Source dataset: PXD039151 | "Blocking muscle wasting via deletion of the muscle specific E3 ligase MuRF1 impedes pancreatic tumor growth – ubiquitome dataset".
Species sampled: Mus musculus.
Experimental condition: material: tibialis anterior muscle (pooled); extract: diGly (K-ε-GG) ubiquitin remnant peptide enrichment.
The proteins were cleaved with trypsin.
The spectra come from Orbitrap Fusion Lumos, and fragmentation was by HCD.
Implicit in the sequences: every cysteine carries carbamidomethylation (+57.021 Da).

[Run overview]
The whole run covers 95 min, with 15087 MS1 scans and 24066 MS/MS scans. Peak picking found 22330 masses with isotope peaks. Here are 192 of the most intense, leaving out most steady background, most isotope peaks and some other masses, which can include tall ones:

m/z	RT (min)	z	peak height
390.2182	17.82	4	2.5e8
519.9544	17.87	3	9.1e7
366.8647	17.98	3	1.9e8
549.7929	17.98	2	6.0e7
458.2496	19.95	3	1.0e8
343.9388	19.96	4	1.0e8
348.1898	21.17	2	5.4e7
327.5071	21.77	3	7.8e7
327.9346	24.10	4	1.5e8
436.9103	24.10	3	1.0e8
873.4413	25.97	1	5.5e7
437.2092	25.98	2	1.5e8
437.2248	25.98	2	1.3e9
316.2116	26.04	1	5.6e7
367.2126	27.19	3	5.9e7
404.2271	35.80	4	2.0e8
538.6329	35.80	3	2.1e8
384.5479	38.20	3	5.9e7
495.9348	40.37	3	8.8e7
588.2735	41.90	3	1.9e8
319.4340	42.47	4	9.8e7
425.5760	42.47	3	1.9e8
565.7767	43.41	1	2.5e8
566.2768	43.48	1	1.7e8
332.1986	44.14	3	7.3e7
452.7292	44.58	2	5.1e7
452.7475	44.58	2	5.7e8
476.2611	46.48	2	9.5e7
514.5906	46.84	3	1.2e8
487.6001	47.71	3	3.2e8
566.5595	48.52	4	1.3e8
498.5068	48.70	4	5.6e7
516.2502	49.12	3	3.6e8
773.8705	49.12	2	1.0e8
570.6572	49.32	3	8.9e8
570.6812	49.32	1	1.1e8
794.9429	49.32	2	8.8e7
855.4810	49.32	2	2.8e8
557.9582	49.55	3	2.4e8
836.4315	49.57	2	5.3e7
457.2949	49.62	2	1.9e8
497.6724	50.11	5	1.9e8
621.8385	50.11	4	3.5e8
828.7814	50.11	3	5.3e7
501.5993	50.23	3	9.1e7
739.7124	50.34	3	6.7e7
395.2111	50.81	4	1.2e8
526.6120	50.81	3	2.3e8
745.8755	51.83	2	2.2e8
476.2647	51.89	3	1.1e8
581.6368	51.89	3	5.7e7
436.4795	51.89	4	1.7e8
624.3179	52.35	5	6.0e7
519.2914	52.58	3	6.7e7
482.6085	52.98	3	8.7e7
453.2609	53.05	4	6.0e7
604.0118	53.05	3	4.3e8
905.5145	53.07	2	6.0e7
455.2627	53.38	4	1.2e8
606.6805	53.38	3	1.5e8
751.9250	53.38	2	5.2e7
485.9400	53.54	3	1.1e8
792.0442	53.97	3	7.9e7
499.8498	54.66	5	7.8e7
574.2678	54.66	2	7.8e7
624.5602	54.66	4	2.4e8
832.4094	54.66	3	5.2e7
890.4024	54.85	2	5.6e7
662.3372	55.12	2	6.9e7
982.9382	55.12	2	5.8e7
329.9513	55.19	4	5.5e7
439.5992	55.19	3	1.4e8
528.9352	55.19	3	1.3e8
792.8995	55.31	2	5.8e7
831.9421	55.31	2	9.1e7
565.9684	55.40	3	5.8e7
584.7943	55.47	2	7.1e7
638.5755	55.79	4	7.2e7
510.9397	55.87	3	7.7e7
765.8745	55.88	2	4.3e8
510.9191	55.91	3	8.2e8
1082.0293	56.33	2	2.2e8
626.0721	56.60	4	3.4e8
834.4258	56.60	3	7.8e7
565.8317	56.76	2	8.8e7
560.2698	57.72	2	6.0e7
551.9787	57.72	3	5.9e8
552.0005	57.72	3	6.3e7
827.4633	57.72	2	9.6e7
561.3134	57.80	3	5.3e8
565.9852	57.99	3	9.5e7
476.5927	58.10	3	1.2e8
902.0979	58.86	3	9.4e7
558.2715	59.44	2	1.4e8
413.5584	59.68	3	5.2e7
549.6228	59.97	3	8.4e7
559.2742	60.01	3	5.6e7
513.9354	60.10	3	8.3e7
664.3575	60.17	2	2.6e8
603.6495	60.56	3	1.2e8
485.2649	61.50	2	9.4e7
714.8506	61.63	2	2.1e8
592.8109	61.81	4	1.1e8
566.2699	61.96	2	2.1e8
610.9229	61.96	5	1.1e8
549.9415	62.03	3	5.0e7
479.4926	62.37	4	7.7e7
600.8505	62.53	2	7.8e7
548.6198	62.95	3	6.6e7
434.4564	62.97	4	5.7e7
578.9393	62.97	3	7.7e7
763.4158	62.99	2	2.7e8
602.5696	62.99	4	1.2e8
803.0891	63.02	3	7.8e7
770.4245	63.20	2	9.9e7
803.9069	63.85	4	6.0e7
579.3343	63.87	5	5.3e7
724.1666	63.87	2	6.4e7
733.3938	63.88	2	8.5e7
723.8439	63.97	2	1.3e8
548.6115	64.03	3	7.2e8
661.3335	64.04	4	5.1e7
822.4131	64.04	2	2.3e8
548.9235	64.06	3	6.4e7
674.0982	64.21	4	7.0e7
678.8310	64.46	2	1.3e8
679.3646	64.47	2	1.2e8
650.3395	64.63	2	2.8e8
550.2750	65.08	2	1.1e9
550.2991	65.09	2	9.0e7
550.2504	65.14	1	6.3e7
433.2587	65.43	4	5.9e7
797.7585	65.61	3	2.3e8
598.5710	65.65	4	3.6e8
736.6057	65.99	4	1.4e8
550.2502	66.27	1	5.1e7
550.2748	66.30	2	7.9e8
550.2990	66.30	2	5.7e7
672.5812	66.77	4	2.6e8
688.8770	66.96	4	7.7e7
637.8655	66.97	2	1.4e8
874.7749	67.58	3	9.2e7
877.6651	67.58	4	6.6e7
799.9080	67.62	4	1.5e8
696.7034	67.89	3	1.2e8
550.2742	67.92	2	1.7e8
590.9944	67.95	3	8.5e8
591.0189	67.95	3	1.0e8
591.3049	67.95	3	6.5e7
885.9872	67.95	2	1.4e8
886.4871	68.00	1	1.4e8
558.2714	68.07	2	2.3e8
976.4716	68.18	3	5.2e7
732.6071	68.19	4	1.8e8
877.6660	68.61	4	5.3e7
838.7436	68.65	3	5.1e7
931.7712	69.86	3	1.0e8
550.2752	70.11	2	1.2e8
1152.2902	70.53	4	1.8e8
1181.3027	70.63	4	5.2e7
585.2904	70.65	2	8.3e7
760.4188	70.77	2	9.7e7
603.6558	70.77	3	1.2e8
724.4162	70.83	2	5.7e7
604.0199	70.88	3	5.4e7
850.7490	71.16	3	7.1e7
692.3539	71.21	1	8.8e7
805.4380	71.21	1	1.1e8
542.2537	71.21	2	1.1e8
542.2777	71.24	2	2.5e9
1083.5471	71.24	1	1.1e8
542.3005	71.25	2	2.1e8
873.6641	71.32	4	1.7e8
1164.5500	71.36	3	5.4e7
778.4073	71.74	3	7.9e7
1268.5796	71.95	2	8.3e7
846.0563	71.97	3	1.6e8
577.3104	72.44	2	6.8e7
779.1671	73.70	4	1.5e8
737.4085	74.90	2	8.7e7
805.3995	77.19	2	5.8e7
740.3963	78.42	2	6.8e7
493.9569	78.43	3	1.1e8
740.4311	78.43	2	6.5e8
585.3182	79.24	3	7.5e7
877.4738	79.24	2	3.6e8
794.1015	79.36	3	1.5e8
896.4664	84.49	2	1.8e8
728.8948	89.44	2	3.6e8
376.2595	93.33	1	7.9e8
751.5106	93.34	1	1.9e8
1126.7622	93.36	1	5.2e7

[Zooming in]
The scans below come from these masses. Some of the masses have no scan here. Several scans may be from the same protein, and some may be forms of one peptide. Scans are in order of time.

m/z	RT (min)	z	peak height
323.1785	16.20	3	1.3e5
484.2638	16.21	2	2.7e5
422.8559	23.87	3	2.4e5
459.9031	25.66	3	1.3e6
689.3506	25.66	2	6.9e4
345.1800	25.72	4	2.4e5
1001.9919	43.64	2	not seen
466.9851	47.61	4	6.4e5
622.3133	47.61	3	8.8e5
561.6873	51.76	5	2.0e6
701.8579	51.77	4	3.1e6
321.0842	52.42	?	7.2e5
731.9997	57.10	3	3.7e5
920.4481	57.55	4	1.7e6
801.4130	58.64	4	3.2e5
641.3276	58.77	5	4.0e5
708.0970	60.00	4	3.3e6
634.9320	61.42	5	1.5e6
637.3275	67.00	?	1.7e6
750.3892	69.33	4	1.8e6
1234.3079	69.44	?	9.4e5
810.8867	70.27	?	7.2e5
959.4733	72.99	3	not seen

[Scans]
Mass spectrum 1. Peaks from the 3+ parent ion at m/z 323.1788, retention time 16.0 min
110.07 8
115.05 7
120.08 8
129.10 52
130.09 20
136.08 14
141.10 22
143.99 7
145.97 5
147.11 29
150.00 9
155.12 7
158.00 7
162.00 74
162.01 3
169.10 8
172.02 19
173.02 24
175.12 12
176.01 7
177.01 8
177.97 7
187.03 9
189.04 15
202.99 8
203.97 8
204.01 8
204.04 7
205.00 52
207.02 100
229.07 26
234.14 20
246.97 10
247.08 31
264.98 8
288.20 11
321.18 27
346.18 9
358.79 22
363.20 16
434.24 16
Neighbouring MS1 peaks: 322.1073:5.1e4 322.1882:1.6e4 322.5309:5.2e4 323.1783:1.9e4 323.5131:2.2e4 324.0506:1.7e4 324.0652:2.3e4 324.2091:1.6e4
Fragment ions: 147.11 -> y1 +K | 234.14 -> y2 +S | 321.18 -> y3 +S | 363.20 -> b3 +KAY | 434.24 -> b4 +A | 129.10 -> y1-H2O | 130.09 -> y1-NH3 | 346.18 -> b3-NH3 | 136.08 -> imm Y
Match: KAYANVSSK, 98%
Protein: Titin (Ttn, A2ASS6)

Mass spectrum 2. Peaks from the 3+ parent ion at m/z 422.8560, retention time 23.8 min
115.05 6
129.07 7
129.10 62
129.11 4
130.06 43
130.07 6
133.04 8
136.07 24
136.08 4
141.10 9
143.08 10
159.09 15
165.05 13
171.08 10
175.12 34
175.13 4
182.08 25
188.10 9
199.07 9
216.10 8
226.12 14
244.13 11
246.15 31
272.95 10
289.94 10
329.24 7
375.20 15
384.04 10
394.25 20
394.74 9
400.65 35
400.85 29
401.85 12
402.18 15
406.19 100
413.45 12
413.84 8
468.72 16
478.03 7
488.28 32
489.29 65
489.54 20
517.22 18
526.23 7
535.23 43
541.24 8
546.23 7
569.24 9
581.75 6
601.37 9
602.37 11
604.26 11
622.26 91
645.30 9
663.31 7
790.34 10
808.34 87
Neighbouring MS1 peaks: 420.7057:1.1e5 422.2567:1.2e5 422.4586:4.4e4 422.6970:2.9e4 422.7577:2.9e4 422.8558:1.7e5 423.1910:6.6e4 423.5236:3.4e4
Fragment ions: 175.12 -> y1 +R | 246.15 -> y2 +A | 406.19 -> y3 +C | 535.23 -> y4 +E | 622.26 -> y5 +S | 808.34 -> y6 +W | 468.72 -> y7²⁺ +K | 526.23 -> y8²⁺ +D | 216.10 -> b2 +NT | 645.30 -> b5 +DKW | 517.22 -> y4-H2O | 604.26 -> y5-H2O | 790.34 -> y6-H2O | 199.07 -> b2-NH3 | 188.10 -> a2 | 244.13 -> internal-DK | 133.04 -> imm C(cam) | 159.09 -> imm W
Match: NTDKWSECAR, 99%
Protein: Titin (Ttn, A2ASS6)

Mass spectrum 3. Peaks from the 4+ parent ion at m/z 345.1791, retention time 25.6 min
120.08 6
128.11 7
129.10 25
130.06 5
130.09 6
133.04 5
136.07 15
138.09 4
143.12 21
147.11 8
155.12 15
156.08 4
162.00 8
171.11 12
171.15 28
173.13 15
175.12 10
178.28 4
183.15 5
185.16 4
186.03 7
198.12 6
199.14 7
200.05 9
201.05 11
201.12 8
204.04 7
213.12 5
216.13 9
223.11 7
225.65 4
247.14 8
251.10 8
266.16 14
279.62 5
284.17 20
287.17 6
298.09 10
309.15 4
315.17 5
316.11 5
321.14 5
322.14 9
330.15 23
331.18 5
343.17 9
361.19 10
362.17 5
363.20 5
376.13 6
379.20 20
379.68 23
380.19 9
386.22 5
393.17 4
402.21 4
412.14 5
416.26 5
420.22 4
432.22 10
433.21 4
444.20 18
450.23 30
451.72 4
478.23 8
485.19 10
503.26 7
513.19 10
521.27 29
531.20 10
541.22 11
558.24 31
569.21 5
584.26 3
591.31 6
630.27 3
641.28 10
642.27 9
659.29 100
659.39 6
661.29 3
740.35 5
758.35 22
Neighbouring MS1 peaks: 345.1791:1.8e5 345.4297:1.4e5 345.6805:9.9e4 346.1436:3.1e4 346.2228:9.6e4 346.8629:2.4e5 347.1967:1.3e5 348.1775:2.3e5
Fragment ions: 147.11 -> y1 +K | 284.17 -> y2 +H | 444.20 -> y3 +C | 558.24 -> y4 +N | 279.62 -> y4²⁺ | 659.29 -> y5 +T | 330.15 -> y5²⁺ | 758.35 -> y6 +V | 379.68 -> y6²⁺ | 216.13 -> b2 +KS | 379.20 -> b3 +Y | 450.23 -> b4 +A | 521.27 -> b5 +A | 129.10 -> y1-H2O | 130.09 -> y1-NH3 | 266.16 -> y2-H2O | 541.22 -> y4-NH3 | 641.28 -> y5-H2O | 642.27 -> y5-NH3 | 321.14 -> y5-H2O²⁺ | 740.35 -> y6-H2O | 198.12 -> b2-H2O | 361.19 -> b3-H2O | 362.17 -> b3-NH3 | 432.22 -> b4-H2O | 433.21 -> b4-NH3 | 503.26 -> b5-H2O | 402.21 -> b8-NH3²⁺ | 143.12 -> internal-AV-CO | 171.11 -> internal-AV | 171.15 -> internal-VV-CO | 173.13 -> internal-VT-CO | 199.14 -> internal-VV | 201.12 -> internal-VT | 223.11 -> internal-SY-CO | 251.10 -> internal-SY | 298.09 -> internal-CH | 322.14 -> internal-SYA | 376.13 -> internal-TNC | 393.17 -> internal-SYAA | 412.14 -> internal-NCH | 513.19 -> internal-TNCH | 133.04 -> imm C(cam) | 136.07 -> imm Y
Match: KSYAAVVTNCHK, 99%
Protein: Titin (Ttn, A2ASS6)

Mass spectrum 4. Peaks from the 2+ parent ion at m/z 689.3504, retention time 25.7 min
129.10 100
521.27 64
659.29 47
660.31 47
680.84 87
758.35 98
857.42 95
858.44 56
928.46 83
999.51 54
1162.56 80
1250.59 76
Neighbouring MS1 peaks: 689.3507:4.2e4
The same neutral mass as scan 3, at another charge and at about the same time. Recurring here: scan 3's b5, y5 and y6.
Fragment ions: 659.29 -> y5 | 758.35 -> y6 +V | 857.42 -> y7 +V | 928.46 -> y8 +A | 999.51 -> y9 +A | 1162.56 -> y10 +Y | 521.27 -> b5 | 129.10 -> y1-H2O | 680.84 -> prec-NH3²⁺
Match: KSYAAVVTNCHK, 99%
Protein: Titin (Ttn, A2ASS6)

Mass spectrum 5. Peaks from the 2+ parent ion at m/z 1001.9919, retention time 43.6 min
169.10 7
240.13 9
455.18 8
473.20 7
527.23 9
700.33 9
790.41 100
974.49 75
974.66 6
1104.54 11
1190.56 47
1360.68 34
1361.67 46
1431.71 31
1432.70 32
Fragment ions: 790.41 -> y7 | 974.49 -> y9 +PS | 1190.56 -> y11 +SE | 1360.68 -> y13 +GL | 1431.71 -> y14 +A | 700.33 -> b8 | 169.10 -> b2-H2O | 240.13 -> b3-H2O | 1432.70 -> y14 M+1
Match: VSAENAAGLSEPSPPSAYQK, 90%
Protein: Titin (Ttn, A2ASS6)

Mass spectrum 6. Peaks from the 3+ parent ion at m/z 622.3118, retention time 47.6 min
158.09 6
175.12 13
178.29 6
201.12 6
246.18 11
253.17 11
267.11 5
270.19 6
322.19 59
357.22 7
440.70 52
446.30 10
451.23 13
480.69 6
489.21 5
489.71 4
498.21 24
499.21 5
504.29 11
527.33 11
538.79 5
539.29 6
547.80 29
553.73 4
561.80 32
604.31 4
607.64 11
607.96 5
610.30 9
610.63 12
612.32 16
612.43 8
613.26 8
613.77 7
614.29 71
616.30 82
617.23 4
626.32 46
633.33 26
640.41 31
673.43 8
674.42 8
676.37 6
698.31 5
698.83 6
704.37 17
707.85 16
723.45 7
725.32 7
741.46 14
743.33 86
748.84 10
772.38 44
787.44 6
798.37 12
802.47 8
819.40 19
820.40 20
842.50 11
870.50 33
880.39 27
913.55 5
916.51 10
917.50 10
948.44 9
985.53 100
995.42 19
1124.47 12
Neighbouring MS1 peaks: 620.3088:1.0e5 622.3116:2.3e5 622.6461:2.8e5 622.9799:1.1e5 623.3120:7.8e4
Fragment ions: 175.12 -> y1 +R | 322.19 -> y2 +F | 451.23 -> y3 +E | 614.29 -> y4 +Y | 743.33 -> y5 +E | 880.39 -> y6 +H | 440.70 -> y6²⁺ | 995.42 -> y7 +D | 498.21 -> y7²⁺ | 1124.47 -> y8 +E | 613.26 -> y9²⁺ +T | 698.31 -> y11²⁺ +GL | 748.84 -> y12²⁺ +T | 798.37 -> y13²⁺ +V | 270.19 -> b2 +LR | 527.33 -> b5 +VTG | 640.41 -> b6 +L | 741.46 -> b7 +T | 870.50 -> b8 +E | 985.53 -> b9 +D | 561.80 -> b10²⁺ +H | 626.32 -> b11²⁺ +E | 707.85 -> b12²⁺ +Y | 772.38 -> b13²⁺ +E | 158.09 -> y1-NH3 | 725.32 -> y5-H2O | 489.21 -> y7-H2O²⁺ | 489.71 -> y7-NH3²⁺ | 553.73 -> y8-H2O²⁺ | 253.17 -> b2-NH3 | 723.45 -> b7-H2O | 842.50 -> a8 | 616.30 -> prec-H2O³⁺ | 201.12 -> internal-VT | 267.11 -> internal-HE
Match: LRVTGLTEDHEYEFR, 99%
Protein: Titin (Ttn, A2ASS6)
Further peaks fit a co-eluting peptide: RVTFEADENENITVVK/3 at m/z 621.99, with 246.18 -> y2 | 357.22 -> b3 | 446.30 -> y4 | 504.29 -> b4 | 633.33 -> b5 | 673.43 -> y6 | 704.37 -> b6 | 802.47 -> y7 | 819.40 -> b7 | 916.51 -> y8 | 948.44 -> b8

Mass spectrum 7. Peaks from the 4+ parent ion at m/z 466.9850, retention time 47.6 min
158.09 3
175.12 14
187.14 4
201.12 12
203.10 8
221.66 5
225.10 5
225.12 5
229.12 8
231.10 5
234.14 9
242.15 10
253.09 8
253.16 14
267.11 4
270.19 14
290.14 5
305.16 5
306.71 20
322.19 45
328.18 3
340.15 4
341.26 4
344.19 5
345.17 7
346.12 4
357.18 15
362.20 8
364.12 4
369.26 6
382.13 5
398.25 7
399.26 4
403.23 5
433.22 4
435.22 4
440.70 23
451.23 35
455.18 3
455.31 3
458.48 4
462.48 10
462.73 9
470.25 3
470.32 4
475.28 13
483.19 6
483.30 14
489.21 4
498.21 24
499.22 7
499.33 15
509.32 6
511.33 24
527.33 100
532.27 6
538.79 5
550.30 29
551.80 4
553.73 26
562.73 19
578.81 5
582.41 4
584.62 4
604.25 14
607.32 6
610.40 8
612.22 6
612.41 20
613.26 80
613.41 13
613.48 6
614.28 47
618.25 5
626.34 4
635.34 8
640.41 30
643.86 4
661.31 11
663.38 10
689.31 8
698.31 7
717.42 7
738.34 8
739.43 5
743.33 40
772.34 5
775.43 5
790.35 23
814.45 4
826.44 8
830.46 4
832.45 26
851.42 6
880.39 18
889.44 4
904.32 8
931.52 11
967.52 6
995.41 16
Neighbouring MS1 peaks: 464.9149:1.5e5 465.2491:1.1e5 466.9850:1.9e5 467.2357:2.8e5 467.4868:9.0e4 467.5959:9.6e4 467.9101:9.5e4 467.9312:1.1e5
Same neutral mass as scan 6, at another charge and at about the same time. Shared peaks include that scan's y4, y5, y6, y6²⁺, y7, y7²⁺, y9²⁺ and y11²⁺.
Fragment ions: 175.12 -> y1 +R | 322.19 -> y2 +F | 451.23 -> y3 +E | 614.28 -> y4 +Y | 743.33 -> y5 +E | 880.39 -> y6 +H | 440.70 -> y6²⁺ | 995.41 -> y7 +D | 498.21 -> y7²⁺ | 562.73 -> y8²⁺ +E | 613.26 -> y9²⁺ +T | 698.31 -> y11²⁺ +GL | 584.62 -> y14³⁺ +RVT | 270.19 -> b2 +LR | 369.26 -> b3 +V | 527.33 -> b5 +TG | 640.41 -> b6 +L | 158.09 -> y1-NH3 | 305.16 -> y2-NH3 | 433.22 -> y3-H2O | 489.21 -> y7-H2O²⁺ | 553.73 -> y8-H2O²⁺ | 604.25 -> y9-H2O²⁺ | 689.31 -> y11-H2O²⁺ | 253.16 -> b2-NH3 | 509.32 -> b5-H2O | 967.52 -> b9-H2O | 341.26 -> a3 | 499.33 -> a5 | 612.41 -> a6 | 462.48 -> prec-H2O⁴⁺ | 462.73 -> prec-NH3⁴⁺ | 201.12 -> internal-VT | 203.10 -> internal-TE-CO | 225.10 -> internal-DH-CO | 231.10 -> internal-TE | 253.09 -> internal-DH | 267.11 -> internal-HE | 346.12 -> internal-TED | 364.12 -> internal-EDH-H2O | 382.13 -> internal-EDH
Match: LRVTGLTEDHEYEFR, 99%
Protein: Titin (Ttn, A2ASS6)
Further peaks fit a co-eluting peptide: RIQLVEEELDR/3 at m/z 467.26, with 290.14 -> y2 | 398.25 -> b3 | 403.23 -> y3 | 511.33 -> b4 | 532.27 -> y4 | 610.40 -> b5 | 661.31 -> y5 | 790.35 -> y6

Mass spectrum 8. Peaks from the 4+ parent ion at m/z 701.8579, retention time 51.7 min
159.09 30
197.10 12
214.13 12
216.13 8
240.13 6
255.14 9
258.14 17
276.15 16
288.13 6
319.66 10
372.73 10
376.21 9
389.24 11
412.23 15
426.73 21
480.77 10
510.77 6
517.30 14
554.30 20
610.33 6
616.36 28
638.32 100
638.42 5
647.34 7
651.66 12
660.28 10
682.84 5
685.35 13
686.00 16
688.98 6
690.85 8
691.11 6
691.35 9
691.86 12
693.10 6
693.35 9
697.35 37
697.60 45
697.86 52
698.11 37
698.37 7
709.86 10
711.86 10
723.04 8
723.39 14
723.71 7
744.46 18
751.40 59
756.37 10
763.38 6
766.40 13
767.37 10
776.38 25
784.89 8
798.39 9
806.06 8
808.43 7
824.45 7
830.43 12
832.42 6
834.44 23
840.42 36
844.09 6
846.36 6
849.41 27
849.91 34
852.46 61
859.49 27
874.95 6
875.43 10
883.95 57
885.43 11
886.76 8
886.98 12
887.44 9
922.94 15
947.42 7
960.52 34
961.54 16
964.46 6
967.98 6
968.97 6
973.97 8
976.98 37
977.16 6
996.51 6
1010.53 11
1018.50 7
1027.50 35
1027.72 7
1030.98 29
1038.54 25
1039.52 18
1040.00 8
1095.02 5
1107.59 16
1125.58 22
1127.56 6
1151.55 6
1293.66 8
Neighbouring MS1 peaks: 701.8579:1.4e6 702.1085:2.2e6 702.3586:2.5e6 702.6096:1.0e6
Fragment ions: 276.15 -> y2 +EK | 389.24 -> y3 +I | 517.30 -> y4 +Q | 616.36 -> y5 +V | 744.46 -> y6 +K | 372.73 -> y6²⁺ | 859.49 -> y7 +D | 960.52 -> y8 +T | 480.77 -> y8²⁺ | 1107.59 -> y9 +F | 554.30 -> y9²⁺ | 1293.66 -> y11 +GE | 647.34 -> y11²⁺ | 711.86 -> y12²⁺ +E | 776.38 -> y13²⁺ +E | 840.42 -> y14²⁺ +K | 883.95 -> y15²⁺ +S | 976.98 -> y16²⁺ +W | 651.66 -> y16³⁺ | 1027.50 -> y17²⁺ +T | 685.35 -> y17³⁺ | 723.04 -> y18³⁺ +I | 798.39 -> y20³⁺ +PE | 214.13 -> b2 +GR | 412.23 -> b4 +PT | 255.14 -> b5²⁺ +P | 638.32 -> b6 +E | 319.66 -> b6²⁺ | 751.40 -> b7 +I | 376.21 -> b7²⁺ | 852.46 -> b8 +T | 426.73 -> b8²⁺ | 1038.54 -> b9 +W | 1125.58 -> b10 +S | 691.86 -> b12²⁺ +KE | 756.37 -> b13²⁺ +E | 784.89 -> b14²⁺ +G | 849.41 -> b15²⁺ +E | 922.94 -> b16²⁺ +F | 1030.98 -> b18²⁺ +TD | 1095.02 -> b19²⁺ +K | 763.38 -> b20³⁺ +V | 806.06 -> b21³⁺ +Q | 886.76 -> b23³⁺ +IE | 258.14 -> y2-H2O | 767.37 -> y13-H2O²⁺ | 874.95 -> y15-H2O²⁺ | 875.43 -> y15-NH3²⁺ | 967.98 -> y16-H2O²⁺ | 1018.50 -> y17-H2O²⁺ | 197.10 -> b2-NH3 | 834.44 -> b8-H2O | 510.77 -> b9-H2O²⁺ | 682.84 -> b12-H2O²⁺ | 964.46 -> b17-H2O²⁺ | 610.33 -> a6 | 824.45 -> a8 | 1010.53 -> a9 | 697.35 -> prec-H2O⁴⁺ | 697.60 -> prec-NH3⁴⁺ | 216.13 -> internal-SK | 288.13 -> internal-TW | 159.09 -> imm W | 849.91 -> b15²⁺ M+1
Match: GRPTPEITWSKEEGEFTDKVQIEK, 99%
Protein: Titin (Ttn, A2ASS6)

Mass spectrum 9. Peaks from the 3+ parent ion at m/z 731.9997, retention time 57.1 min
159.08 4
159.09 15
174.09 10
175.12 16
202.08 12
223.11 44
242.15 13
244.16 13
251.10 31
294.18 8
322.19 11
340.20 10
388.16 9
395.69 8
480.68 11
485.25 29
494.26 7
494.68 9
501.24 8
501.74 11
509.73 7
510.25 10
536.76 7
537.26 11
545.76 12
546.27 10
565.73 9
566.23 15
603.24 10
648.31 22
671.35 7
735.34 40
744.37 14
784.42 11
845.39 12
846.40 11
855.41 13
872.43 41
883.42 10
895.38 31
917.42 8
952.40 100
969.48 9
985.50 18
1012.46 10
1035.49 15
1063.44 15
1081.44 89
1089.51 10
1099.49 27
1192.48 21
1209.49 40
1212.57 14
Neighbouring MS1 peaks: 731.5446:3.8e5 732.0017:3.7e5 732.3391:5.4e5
Fragment ions: 175.12 -> y1 +R | 322.19 -> y2 +F | 485.25 -> y3 +Y | 648.31 -> y4 +Y | 735.34 -> y5 +S | 895.38 -> y6 +C | 952.40 -> y7 +G | 1081.44 -> y8 +E | 1209.49 -> y9 +Q | 202.08 -> b2 +NS | 388.16 -> b3 +W | 744.37 -> b6 +KID | 872.43 -> b7 +Q | 985.50 -> b8 +L | 1063.44 -> y8-H2O | 1192.48 -> y9-NH3 | 174.09 -> a2 | 223.11 -> internal-SY-CO | 242.15 -> internal-QL | 251.10 -> internal-SY | 159.09 -> imm W
Match: NSWKIDQLQEGCSYYFR, 90%
Protein: Titin (Ttn, A2ASS6)

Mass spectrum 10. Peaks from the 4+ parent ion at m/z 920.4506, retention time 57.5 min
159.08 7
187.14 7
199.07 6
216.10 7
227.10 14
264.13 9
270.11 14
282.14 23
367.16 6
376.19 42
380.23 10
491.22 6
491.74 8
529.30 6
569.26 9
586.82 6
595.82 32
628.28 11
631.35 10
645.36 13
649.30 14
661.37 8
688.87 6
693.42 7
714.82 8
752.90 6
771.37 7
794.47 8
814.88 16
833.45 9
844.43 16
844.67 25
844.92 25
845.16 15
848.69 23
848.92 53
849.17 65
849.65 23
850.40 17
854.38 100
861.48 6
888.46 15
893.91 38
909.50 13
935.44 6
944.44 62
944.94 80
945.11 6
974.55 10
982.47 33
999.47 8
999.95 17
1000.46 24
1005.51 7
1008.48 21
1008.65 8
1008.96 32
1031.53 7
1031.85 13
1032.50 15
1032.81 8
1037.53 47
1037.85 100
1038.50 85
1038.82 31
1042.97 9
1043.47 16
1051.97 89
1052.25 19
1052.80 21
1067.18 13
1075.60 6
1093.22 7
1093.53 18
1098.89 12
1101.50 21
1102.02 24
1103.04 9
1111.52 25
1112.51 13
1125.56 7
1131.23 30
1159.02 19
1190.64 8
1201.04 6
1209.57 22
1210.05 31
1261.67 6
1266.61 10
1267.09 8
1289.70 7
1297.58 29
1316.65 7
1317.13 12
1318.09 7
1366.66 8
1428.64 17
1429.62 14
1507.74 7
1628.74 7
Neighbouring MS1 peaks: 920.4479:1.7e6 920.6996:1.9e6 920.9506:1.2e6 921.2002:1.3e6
Fragment ions: 376.19 -> y4 | 491.22 -> y5 +D | 628.28 -> y6 +H | 854.38 -> y8 +PE | 982.47 -> y9 +K | 491.74 -> y9²⁺ | 1111.52 -> y10 +E | 1297.58 -> y11 +W | 649.30 -> y11²⁺ | 1428.64 -> y12 +M | 714.82 -> y12²⁺ | 771.37 -> y13²⁺ +L | 1628.74 -> y14 +S | 814.88 -> y14²⁺ | 850.40 -> y15²⁺ +A | 893.91 -> y16²⁺ +S | 944.44 -> y17²⁺ +T | 1008.48 -> y18²⁺ +Q | 1051.97 -> y19²⁺ +S | 1101.50 -> y20²⁺ +V | 1159.02 -> y21²⁺ +D | 1209.57 -> y22²⁺ +T | 1098.89 -> y31³⁺ | 1131.23 -> y32³⁺ +P | 159.08 -> b2 +AS | 569.26 -> b6 | 1261.67 -> b13 | 631.35 -> b13²⁺ | 935.44 -> y17-H2O²⁺ | 999.47 -> y18-H2O²⁺ | 999.95 -> y18-NH3²⁺ | 1042.97 -> y19-H2O²⁺ | 1043.47 -> y19-NH3²⁺ | 1201.04 -> y22-NH3²⁺ | 270.11 -> b3-H2O | 367.16 -> b4-H2O | 264.13 -> internal-PPS-H2O | 282.14 -> internal-PPS | 380.23 -> internal-PPGK | 944.94 -> y17²⁺ M+1 | 1000.46 -> y18-NH3²⁺ M+1
Match: ASEPPSPPGKVTLTDVSQTSASLMWEKPEHDGGSR, 99%
Protein: Titin (Ttn, A2ASS6)

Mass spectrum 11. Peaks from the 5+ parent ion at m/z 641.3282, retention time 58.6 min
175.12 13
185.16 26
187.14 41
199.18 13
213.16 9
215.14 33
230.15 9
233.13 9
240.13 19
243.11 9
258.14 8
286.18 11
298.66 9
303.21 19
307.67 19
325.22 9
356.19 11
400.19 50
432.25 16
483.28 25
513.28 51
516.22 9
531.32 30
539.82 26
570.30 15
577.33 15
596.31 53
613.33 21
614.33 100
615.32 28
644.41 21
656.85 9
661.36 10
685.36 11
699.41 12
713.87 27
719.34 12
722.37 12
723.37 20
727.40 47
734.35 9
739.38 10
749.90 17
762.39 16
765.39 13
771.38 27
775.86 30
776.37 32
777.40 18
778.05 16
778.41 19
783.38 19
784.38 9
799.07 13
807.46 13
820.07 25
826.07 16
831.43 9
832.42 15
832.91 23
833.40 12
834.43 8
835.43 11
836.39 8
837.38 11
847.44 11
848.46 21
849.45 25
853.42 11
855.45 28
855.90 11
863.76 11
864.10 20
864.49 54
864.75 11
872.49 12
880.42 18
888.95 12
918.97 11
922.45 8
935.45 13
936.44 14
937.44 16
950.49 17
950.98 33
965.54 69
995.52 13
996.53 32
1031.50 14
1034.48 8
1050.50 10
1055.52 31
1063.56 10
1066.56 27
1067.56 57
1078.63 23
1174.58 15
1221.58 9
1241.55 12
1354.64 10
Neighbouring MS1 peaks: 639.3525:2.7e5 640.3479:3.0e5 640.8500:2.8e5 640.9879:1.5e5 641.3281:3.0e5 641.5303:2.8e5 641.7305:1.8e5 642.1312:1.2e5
Fragment ions: 175.12 -> y1 +R | 303.21 -> y2 +K | 432.25 -> y3 +E | 531.32 -> y4 +V | 644.41 -> y5 +I | 807.46 -> y6 +Y | 864.49 -> y7 +G | 965.54 -> y8 +T | 483.28 -> y8²⁺ | 1078.63 -> y9 +I | 539.82 -> y9²⁺ | 613.33 -> y10²⁺ +M[Oxidation] | 656.85 -> y11²⁺ +S | 685.36 -> y12²⁺ +G | 713.87 -> y13²⁺ +G | 771.38 -> y14²⁺ +D | 950.98 -> y17²⁺ +PVY | 783.38 -> y20³⁺ +W[Dioxidation]TK | 826.07 -> y21³⁺ +Q | 863.76 -> y22³⁺ +L | 400.19 -> b3 +RNE | 513.28 -> b4 +I | 614.33 -> b5 +T | 307.67 -> b5²⁺ | 727.40 -> b6 +L | 1174.58 -> b9 +QW[Dioxidation]T | 749.90 -> b12²⁺ +KPV | 831.43 -> b13²⁺ +Y | 888.95 -> b14²⁺ +D | 739.38 -> y14-CH4SO²⁺ | 762.39 -> y14-H2O²⁺ | 918.97 -> y17-CH4SO²⁺ | 596.31 -> b5-H2O | 298.66 -> b5-H2O²⁺ | 1055.52 -> b8-H2O | 937.44 -> b16-NH3²⁺ | 699.41 -> a6 | 185.16 -> internal-IV-CO | 187.14 -> internal-IT-CO | 213.16 -> internal-IV | 215.14 -> internal-IT | 230.15 -> internal-TK | 240.13 -> internal-EK-H2O | 258.14 -> internal-EK | 325.22 -> internal-KPV | 864.10 -> y22³⁺ M+1
Match: RNEITLQW[Dioxidation]TKPVYDGGSM[Oxidation]ITGYIVEKR, 85%
Protein: Titin (Ttn, A2ASS6)

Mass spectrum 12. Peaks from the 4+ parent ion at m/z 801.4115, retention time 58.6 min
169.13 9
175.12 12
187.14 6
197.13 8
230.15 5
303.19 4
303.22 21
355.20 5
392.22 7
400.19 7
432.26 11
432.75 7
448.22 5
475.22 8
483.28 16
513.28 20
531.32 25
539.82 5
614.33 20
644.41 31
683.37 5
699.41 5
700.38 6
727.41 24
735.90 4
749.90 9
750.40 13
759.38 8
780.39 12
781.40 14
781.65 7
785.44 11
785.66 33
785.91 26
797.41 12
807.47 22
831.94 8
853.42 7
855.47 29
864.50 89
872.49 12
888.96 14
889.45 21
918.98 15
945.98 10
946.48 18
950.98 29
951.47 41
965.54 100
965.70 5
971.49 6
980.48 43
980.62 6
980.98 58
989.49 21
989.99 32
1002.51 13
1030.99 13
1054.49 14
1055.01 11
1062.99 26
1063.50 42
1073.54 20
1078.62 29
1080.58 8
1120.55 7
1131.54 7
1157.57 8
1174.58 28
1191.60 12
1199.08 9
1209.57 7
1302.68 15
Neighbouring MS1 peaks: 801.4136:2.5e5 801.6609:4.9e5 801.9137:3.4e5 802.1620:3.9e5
Same neutral mass as scan 11, in a different charge state and at about the same time. Shared peaks include scan 11's y5, y6, y7, y8, y8²⁺, y9, y9²⁺ and y17²⁺.
Fragment ions: 175.12 -> y1 +R | 303.22 -> y2 +K | 432.26 -> y3 +E | 531.32 -> y4 +V | 644.41 -> y5 +I | 807.47 -> y6 +Y | 864.50 -> y7 +G | 432.75 -> y7²⁺ | 965.54 -> y8 +T | 483.28 -> y8²⁺ | 1078.62 -> y9 +I | 539.82 -> y9²⁺ | 950.98 -> y17²⁺ | 400.19 -> b3 +RNE | 513.28 -> b4 +I | 614.33 -> b5 +T | 727.41 -> b6 +L | 855.47 -> b7 +Q | 1073.54 -> b8 +W[Dioxidation] | 1174.58 -> b9 +T | 1302.68 -> b10 +K | 700.38 -> b11²⁺ +P | 749.90 -> b12²⁺ +V | 888.96 -> b14²⁺ +YD | 945.98 -> b16²⁺ +GG | 989.49 -> b17²⁺ +S | 1062.99 -> b18²⁺ +M[Oxidation] | 780.39 -> b20³⁺ +IT | 918.98 -> y17-CH4SO²⁺ | 355.20 -> b6-H2O²⁺ | 1157.57 -> b9-NH3 | 980.48 -> b17-H2O²⁺ | 980.98 -> b17-NH3²⁺ | 1054.49 -> b18-NH3²⁺ | 699.41 -> a6 | 169.13 -> internal-PV-CO | 197.13 -> internal-PV | 230.15 -> internal-TK | 448.22 -> internal-W[Dioxidation]TK | 475.22 -> internal-PVYD | 750.40 -> b12²⁺ M+1 | 946.48 -> b16²⁺ M+1 | 989.99 -> b17²⁺ M+1
Match: RNEITLQW[Dioxidation]TKPVYDGGSM[Oxidation]ITGYIVEKR, 90%
Protein: Titin (Ttn, A2ASS6)

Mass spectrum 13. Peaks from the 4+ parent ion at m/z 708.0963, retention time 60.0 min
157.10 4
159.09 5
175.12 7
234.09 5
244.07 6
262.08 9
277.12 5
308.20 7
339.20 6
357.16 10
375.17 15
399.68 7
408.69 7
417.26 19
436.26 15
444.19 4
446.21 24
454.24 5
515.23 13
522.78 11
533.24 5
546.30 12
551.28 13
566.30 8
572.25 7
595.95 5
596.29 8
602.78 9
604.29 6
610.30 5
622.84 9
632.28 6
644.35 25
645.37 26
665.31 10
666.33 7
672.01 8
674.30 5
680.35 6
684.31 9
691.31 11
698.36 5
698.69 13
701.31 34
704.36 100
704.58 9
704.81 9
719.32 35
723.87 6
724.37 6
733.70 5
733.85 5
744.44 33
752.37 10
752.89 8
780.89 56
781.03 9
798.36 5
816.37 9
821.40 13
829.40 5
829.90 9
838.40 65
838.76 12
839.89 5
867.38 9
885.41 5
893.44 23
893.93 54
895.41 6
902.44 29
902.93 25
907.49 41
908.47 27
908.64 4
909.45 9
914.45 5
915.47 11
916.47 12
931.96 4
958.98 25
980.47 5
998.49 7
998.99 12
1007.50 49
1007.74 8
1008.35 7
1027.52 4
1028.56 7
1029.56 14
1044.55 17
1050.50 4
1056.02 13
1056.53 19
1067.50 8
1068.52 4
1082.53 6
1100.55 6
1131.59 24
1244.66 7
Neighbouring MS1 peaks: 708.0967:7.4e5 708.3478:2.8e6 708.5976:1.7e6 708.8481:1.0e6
Fragment ions: 175.12 -> y1 +R | 417.26 -> y2 +K[GG] | 546.30 -> y3 +E | 645.37 -> y4 +V | 744.44 -> y5 +V | 907.49 -> y6 +Y | 1044.55 -> y7 +H | 522.78 -> y7²⁺ | 1131.59 -> y8 +S | 566.30 -> y8²⁺ | 1244.66 -> y9 +I | 622.84 -> y9²⁺ | 680.35 -> y10²⁺ +D | 723.87 -> y11²⁺ +S | 752.37 -> y12²⁺ +G | 780.89 -> y13²⁺ +G | 838.40 -> y14²⁺ +D | 902.44 -> y15²⁺ +Q | 958.98 -> y16²⁺ +L | 1007.50 -> y17²⁺ +P | 672.01 -> y17³⁺ | 1056.02 -> y18²⁺ +P | 704.36 -> y18³⁺ | 262.08 -> b2 +CT | 375.17 -> b3 +L | 446.21 -> b4 +A | 632.28 -> b5 +W | 719.32 -> b6 +S | 816.37 -> b7 +P | 1027.52 -> y7-NH3 | 829.40 -> y14-H2O²⁺ | 829.90 -> y14-NH3²⁺ | 893.44 -> y15-H2O²⁺ | 893.93 -> y15-NH3²⁺ | 998.49 -> y17-H2O²⁺ | 998.99 -> y17-NH3²⁺ | 244.07 -> b2-H2O | 357.16 -> b3-H2O | 701.31 -> b6-H2O | 798.36 -> b7-H2O | 895.41 -> b8-H2O | 234.09 -> a2 | 604.29 -> a5 | 308.20 -> internal-PPL | 339.20 -> internal-PLQ | 436.26 -> internal-PPLQ | 551.28 -> internal-PPLQD | 159.09 -> imm W | 724.37 -> y11²⁺ M+1 | 1056.53 -> y18²⁺ M+1
Match: CTLAWSPPLQDGGSDISHYVVEK[GG]R, 99%
Protein: Titin (Ttn, A2ASS6)

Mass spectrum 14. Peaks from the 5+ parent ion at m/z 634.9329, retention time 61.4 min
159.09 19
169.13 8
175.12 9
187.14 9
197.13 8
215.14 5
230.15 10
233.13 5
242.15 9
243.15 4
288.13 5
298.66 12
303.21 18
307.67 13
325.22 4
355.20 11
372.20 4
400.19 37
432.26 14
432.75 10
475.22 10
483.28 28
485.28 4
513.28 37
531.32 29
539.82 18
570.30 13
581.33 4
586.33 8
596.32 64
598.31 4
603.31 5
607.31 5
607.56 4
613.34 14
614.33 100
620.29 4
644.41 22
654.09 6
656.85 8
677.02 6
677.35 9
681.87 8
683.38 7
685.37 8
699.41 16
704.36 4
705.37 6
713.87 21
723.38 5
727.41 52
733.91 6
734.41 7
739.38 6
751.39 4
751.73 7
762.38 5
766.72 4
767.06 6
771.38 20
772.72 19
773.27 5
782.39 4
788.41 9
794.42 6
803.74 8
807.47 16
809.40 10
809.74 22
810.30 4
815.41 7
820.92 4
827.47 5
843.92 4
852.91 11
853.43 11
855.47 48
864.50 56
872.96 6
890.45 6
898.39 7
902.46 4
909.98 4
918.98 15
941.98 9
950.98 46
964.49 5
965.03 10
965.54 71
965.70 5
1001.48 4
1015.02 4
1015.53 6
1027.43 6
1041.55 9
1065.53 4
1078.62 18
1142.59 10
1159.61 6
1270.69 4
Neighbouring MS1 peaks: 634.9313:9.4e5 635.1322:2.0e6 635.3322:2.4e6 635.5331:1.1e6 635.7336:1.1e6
Against scan 11, the neutral mass is about 31.98 Da lighter. The peaks in common include scan 11's y9, y9²⁺, y10²⁺, y11²⁺, y12²⁺, y13²⁺, y14²⁺ and y17²⁺. Shifted by that mass, divided by the ion's charge: scan 11's b9 to 1142.59, b12²⁺ to 733.91, b14²⁺ to 872.96, y20³⁺ to 772.72, y21³⁺ to 815.41.
Fragment ions: 175.12 -> y1 +R | 303.21 -> y2 +K | 432.26 -> y3 +E | 531.32 -> y4 +V | 644.41 -> y5 +I | 807.47 -> y6 +Y | 864.50 -> y7 +G | 432.75 -> y7²⁺ | 965.54 -> y8 +T | 483.28 -> y8²⁺ | 1078.62 -> y9 +I | 539.82 -> y9²⁺ | 613.34 -> y10²⁺ +M[Oxidation] | 656.85 -> y11²⁺ +S | 685.37 -> y12²⁺ +G | 713.87 -> y13²⁺ +G | 771.38 -> y14²⁺ +D | 852.91 -> y15²⁺ +Y | 902.46 -> y16²⁺ +V | 950.98 -> y17²⁺ +P | 1015.02 -> y18²⁺ +K | 677.02 -> y18³⁺ | 1065.53 -> y19²⁺ +T | 772.72 -> y20³⁺ +W | 815.41 -> y21³⁺ +Q | 400.19 -> b3 +RNE | 513.28 -> b4 +I | 614.33 -> b5 +T | 307.67 -> b5²⁺ | 727.41 -> b6 +L | 855.47 -> b7 +Q | 1041.55 -> b8 +W | 1142.59 -> b9 +T | 1270.69 -> b10 +K | 733.91 -> b12²⁺ +PV | 872.96 -> b14²⁺ +YD | 581.33 -> y10-CH4SO²⁺ | 681.87 -> y13-CH4SO²⁺ | 705.37 -> y13-NH3²⁺ | 739.38 -> y14-CH4SO²⁺ | 762.38 -> y14-H2O²⁺ | 820.92 -> y15-CH4SO²⁺ | 843.92 -> y15-H2O²⁺ | 918.98 -> y17-CH4SO²⁺ | 941.98 -> y17-H2O²⁺ | 596.32 -> b5-H2O | 298.66 -> b5-H2O²⁺ | 355.20 -> b6-H2O²⁺ | 964.49 -> b17-H2O²⁺ | 372.20 -> a3 | 485.28 -> a4 | 586.33 -> a5 | 699.41 -> a6 | 827.47 -> a7 | 169.13 -> internal-PV-CO | 187.14 -> internal-IT-CO | 197.13 -> internal-PV | 215.14 -> internal-IT | 230.15 -> internal-TK | 242.15 -> internal-LQ | 288.13 -> internal-WT | 325.22 -> internal-KPV | 475.22 -> internal-PVYD | 159.09 -> imm W | 677.35 -> y18³⁺ M+1 | 734.41 -> b12²⁺ M+1 | 1015.53 -> y18²⁺ M+1
Match: RNEITLQWTKPVYDGGSM[Oxidation]ITGYIVEKR, 99%
Protein: Titin (Ttn, A2ASS6)

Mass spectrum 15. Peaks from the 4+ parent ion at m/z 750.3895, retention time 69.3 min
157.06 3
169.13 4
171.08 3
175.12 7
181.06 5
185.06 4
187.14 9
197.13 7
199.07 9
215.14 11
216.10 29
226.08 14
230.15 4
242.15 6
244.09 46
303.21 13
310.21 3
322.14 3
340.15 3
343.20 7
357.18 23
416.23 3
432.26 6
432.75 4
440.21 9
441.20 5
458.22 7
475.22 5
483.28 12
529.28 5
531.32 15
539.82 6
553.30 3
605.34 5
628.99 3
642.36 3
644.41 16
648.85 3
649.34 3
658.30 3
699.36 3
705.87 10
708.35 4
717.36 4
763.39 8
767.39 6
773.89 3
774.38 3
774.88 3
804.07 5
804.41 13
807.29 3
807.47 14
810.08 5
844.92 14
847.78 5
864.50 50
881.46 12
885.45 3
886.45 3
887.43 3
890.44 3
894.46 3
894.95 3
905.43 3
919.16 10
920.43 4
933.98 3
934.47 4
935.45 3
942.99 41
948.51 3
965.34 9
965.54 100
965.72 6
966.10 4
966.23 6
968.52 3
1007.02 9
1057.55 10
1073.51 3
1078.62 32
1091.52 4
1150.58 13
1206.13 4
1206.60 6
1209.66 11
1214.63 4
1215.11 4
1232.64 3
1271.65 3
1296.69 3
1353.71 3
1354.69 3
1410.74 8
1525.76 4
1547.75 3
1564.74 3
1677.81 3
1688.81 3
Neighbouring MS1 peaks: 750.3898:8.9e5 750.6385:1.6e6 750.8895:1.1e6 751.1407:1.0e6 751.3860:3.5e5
Against scan 14, the neutral mass is about 172.10 Da lighter. Shared peaks include that scan's y5, y6, y7, y7²⁺, y8, y8²⁺, y9 and y9²⁺.
Fragment ions: 175.12 -> y1 +R | 303.21 -> y2 +K | 432.26 -> y3 +E | 531.32 -> y4 +V | 644.41 -> y5 +I | 807.47 -> y6 +Y | 864.50 -> y7 +G | 432.75 -> y7²⁺ | 965.54 -> y8 +T | 483.28 -> y8²⁺ | 1078.62 -> y9 +I | 539.82 -> y9²⁺ | 1209.66 -> y10 +M | 605.34 -> y10²⁺ | 1296.69 -> y11 +S | 648.85 -> y11²⁺ | 1353.71 -> y12 +G | 1410.74 -> y13 +G | 705.87 -> y13²⁺ | 1525.76 -> y14 +D | 763.39 -> y14²⁺ | 1688.81 -> y15 +Y | 844.92 -> y15²⁺ | 894.46 -> y16²⁺ +V | 942.99 -> y17²⁺ +P | 628.99 -> y17³⁺ | 1007.02 -> y18²⁺ +K | 1057.55 -> y19²⁺ +T | 1150.58 -> y20²⁺ +W | 767.39 -> y20³⁺ | 1214.63 -> y21²⁺ +Q | 810.08 -> y21³⁺ | 847.78 -> y22³⁺ +L | 881.46 -> y23³⁺ +T | 919.16 -> y24³⁺ +I | 244.09 -> b2 +NE | 357.18 -> b3 +I | 458.22 -> b4 +T | 699.36 -> b6 +LQ | 885.45 -> b7 +W | 948.51 -> y8-NH3 | 933.98 -> y17-H2O²⁺ | 934.47 -> y17-NH3²⁺ | 1206.13 -> y21-NH3²⁺ | 226.08 -> b2-H2O | 340.15 -> b3-NH3 | 440.21 -> b4-H2O | 441.20 -> b4-NH3 | 553.30 -> b5-H2O | 886.45 -> b16-H2O²⁺ | 216.10 -> a2 | 169.13 -> internal-PV-CO | 187.14 -> internal-IT-CO | 197.13 -> internal-PV | 215.14 -> internal-IT | 230.15 -> internal-TK | 242.15 -> internal-LQ | 322.14 -> internal-TGY | 343.20 -> internal-TLQ | 416.23 -> internal-WTK | 475.22 -> internal-PVYD | 529.28 -> internal-TLQW
Match: NEITLQWTKPVYDGGSMITGYIVEKR, 99%
Protein: Titin (Ttn, A2ASS6)

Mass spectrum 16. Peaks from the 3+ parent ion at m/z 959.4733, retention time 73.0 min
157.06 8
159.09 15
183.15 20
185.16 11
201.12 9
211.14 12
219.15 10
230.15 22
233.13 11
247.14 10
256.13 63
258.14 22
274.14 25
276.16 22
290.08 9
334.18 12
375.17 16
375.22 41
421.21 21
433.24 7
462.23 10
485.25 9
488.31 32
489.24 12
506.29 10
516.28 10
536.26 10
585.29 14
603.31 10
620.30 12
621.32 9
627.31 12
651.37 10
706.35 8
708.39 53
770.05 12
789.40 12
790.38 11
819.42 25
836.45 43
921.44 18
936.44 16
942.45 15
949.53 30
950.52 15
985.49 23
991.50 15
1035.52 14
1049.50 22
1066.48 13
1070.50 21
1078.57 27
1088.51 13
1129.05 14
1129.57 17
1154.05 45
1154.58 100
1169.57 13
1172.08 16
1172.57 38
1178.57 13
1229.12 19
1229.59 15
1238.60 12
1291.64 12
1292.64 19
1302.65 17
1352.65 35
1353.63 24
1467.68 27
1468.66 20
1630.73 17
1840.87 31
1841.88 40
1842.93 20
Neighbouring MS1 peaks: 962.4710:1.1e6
Fragment ions: 276.16 -> y2 +EK | 375.22 -> y3 +V | 488.31 -> y4 +I | 651.37 -> y5 +Y | 708.39 -> y6 +G | 836.45 -> y7 +Q | 949.53 -> y8 +I | 1078.57 -> y9 +E | 1238.60 -> y10 +C | 1352.65 -> y12 +GG | 1467.68 -> y13 +D | 1630.73 -> y14 +Y | 1840.87 -> y16 +PI | 1035.52 -> y18²⁺ +TK | 1172.08 -> y20²⁺ +SW | 274.14 -> b3 +SSV | 421.21 -> b4 +F | 621.32 -> b6 +LS | 258.14 -> y2-H2O | 819.42 -> y7-NH3 | 157.06 -> b2-H2O | 256.13 -> b3-H2O | 516.28 -> b5-H2O | 603.31 -> b6-H2O | 789.40 -> b7-H2O | 1292.64 -> b23-NH3²⁺ | 183.15 -> internal-PI-CO | 201.12 -> internal-LS | 211.14 -> internal-PI | 219.15 -> internal-VF-CO | 230.15 -> internal-TK | 247.14 -> internal-VF | 290.08 -> internal-CE | 334.18 -> internal-SVF | 375.17 -> internal-SWT | 462.23 -> internal-IQGY | 159.09 -> imm W | 1172.57 -> y20²⁺ M+1 | 1841.88 -> y16 M+1
Match: SSVFLSWTKPIYDGGCEIQGYIVEK, 99%
Protein: Titin (Ttn, A2ASS6)

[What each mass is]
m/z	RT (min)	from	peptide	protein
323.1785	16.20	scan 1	KAYANVSSK	Ttn
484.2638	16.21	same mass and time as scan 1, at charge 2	KAYANVSSK	Ttn
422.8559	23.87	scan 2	NTDKWSECAR	Ttn
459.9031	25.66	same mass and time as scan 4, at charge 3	KSYAAVVTNCHK	Ttn
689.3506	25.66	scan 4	KSYAAVVTNCHK	Ttn
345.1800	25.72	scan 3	KSYAAVVTNCHK	Ttn
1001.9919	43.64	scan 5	VSAENAAGLSEPSPPSAYQK	Ttn
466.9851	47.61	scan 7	LRVTGLTEDHEYEFR	Ttn
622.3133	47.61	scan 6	LRVTGLTEDHEYEFR	Ttn
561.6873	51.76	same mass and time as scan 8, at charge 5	GRPTPEITWSKEEGEFTDKVQIEK	Ttn
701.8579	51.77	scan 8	GRPTPEITWSKEEGEFTDKVQIEK	Ttn
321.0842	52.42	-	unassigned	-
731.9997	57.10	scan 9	NSWKIDQLQEGCSYYFR	Ttn
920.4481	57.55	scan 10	ASEPPSPPGKVTLTDVSQTSASLMWEKPEHDGGSR	Ttn
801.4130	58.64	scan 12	RNEITLQW[Dioxidation]TKPVYDGGSM[Oxidation]ITGYIVEKR	Ttn
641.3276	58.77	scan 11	RNEITLQW[Dioxidation]TKPVYDGGSM[Oxidation]ITGYIVEKR	Ttn
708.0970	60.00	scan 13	CTLAWSPPLQDGGSDISHYVVEK[GG]R	Ttn
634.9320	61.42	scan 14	RNEITLQWTKPVYDGGSM[Oxidation]ITGYIVEKR	Ttn
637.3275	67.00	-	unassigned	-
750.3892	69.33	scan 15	NEITLQWTKPVYDGGSMITGYIVEKR	Ttn
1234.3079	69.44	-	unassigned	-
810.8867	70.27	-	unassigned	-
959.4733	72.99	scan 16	SSVFLSWTKPIYDGGCEIQGYIVEK	Ttn

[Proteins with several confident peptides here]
- Scans 1, 2, 3, 4, 5, 6, 7, 8, 9, 10, 11, 12, 13, 14, 15 and 16: 12 peptides of Titin (Ttn, A2ASS6). These scans cover residues 24600-24619, 24641-24665, 24867-24895, 24962-24971, 25323-25349, 25525-25548, 25667-25681, 25839-25862, 25949-25957 and 25998-26032 of its 35213 residues.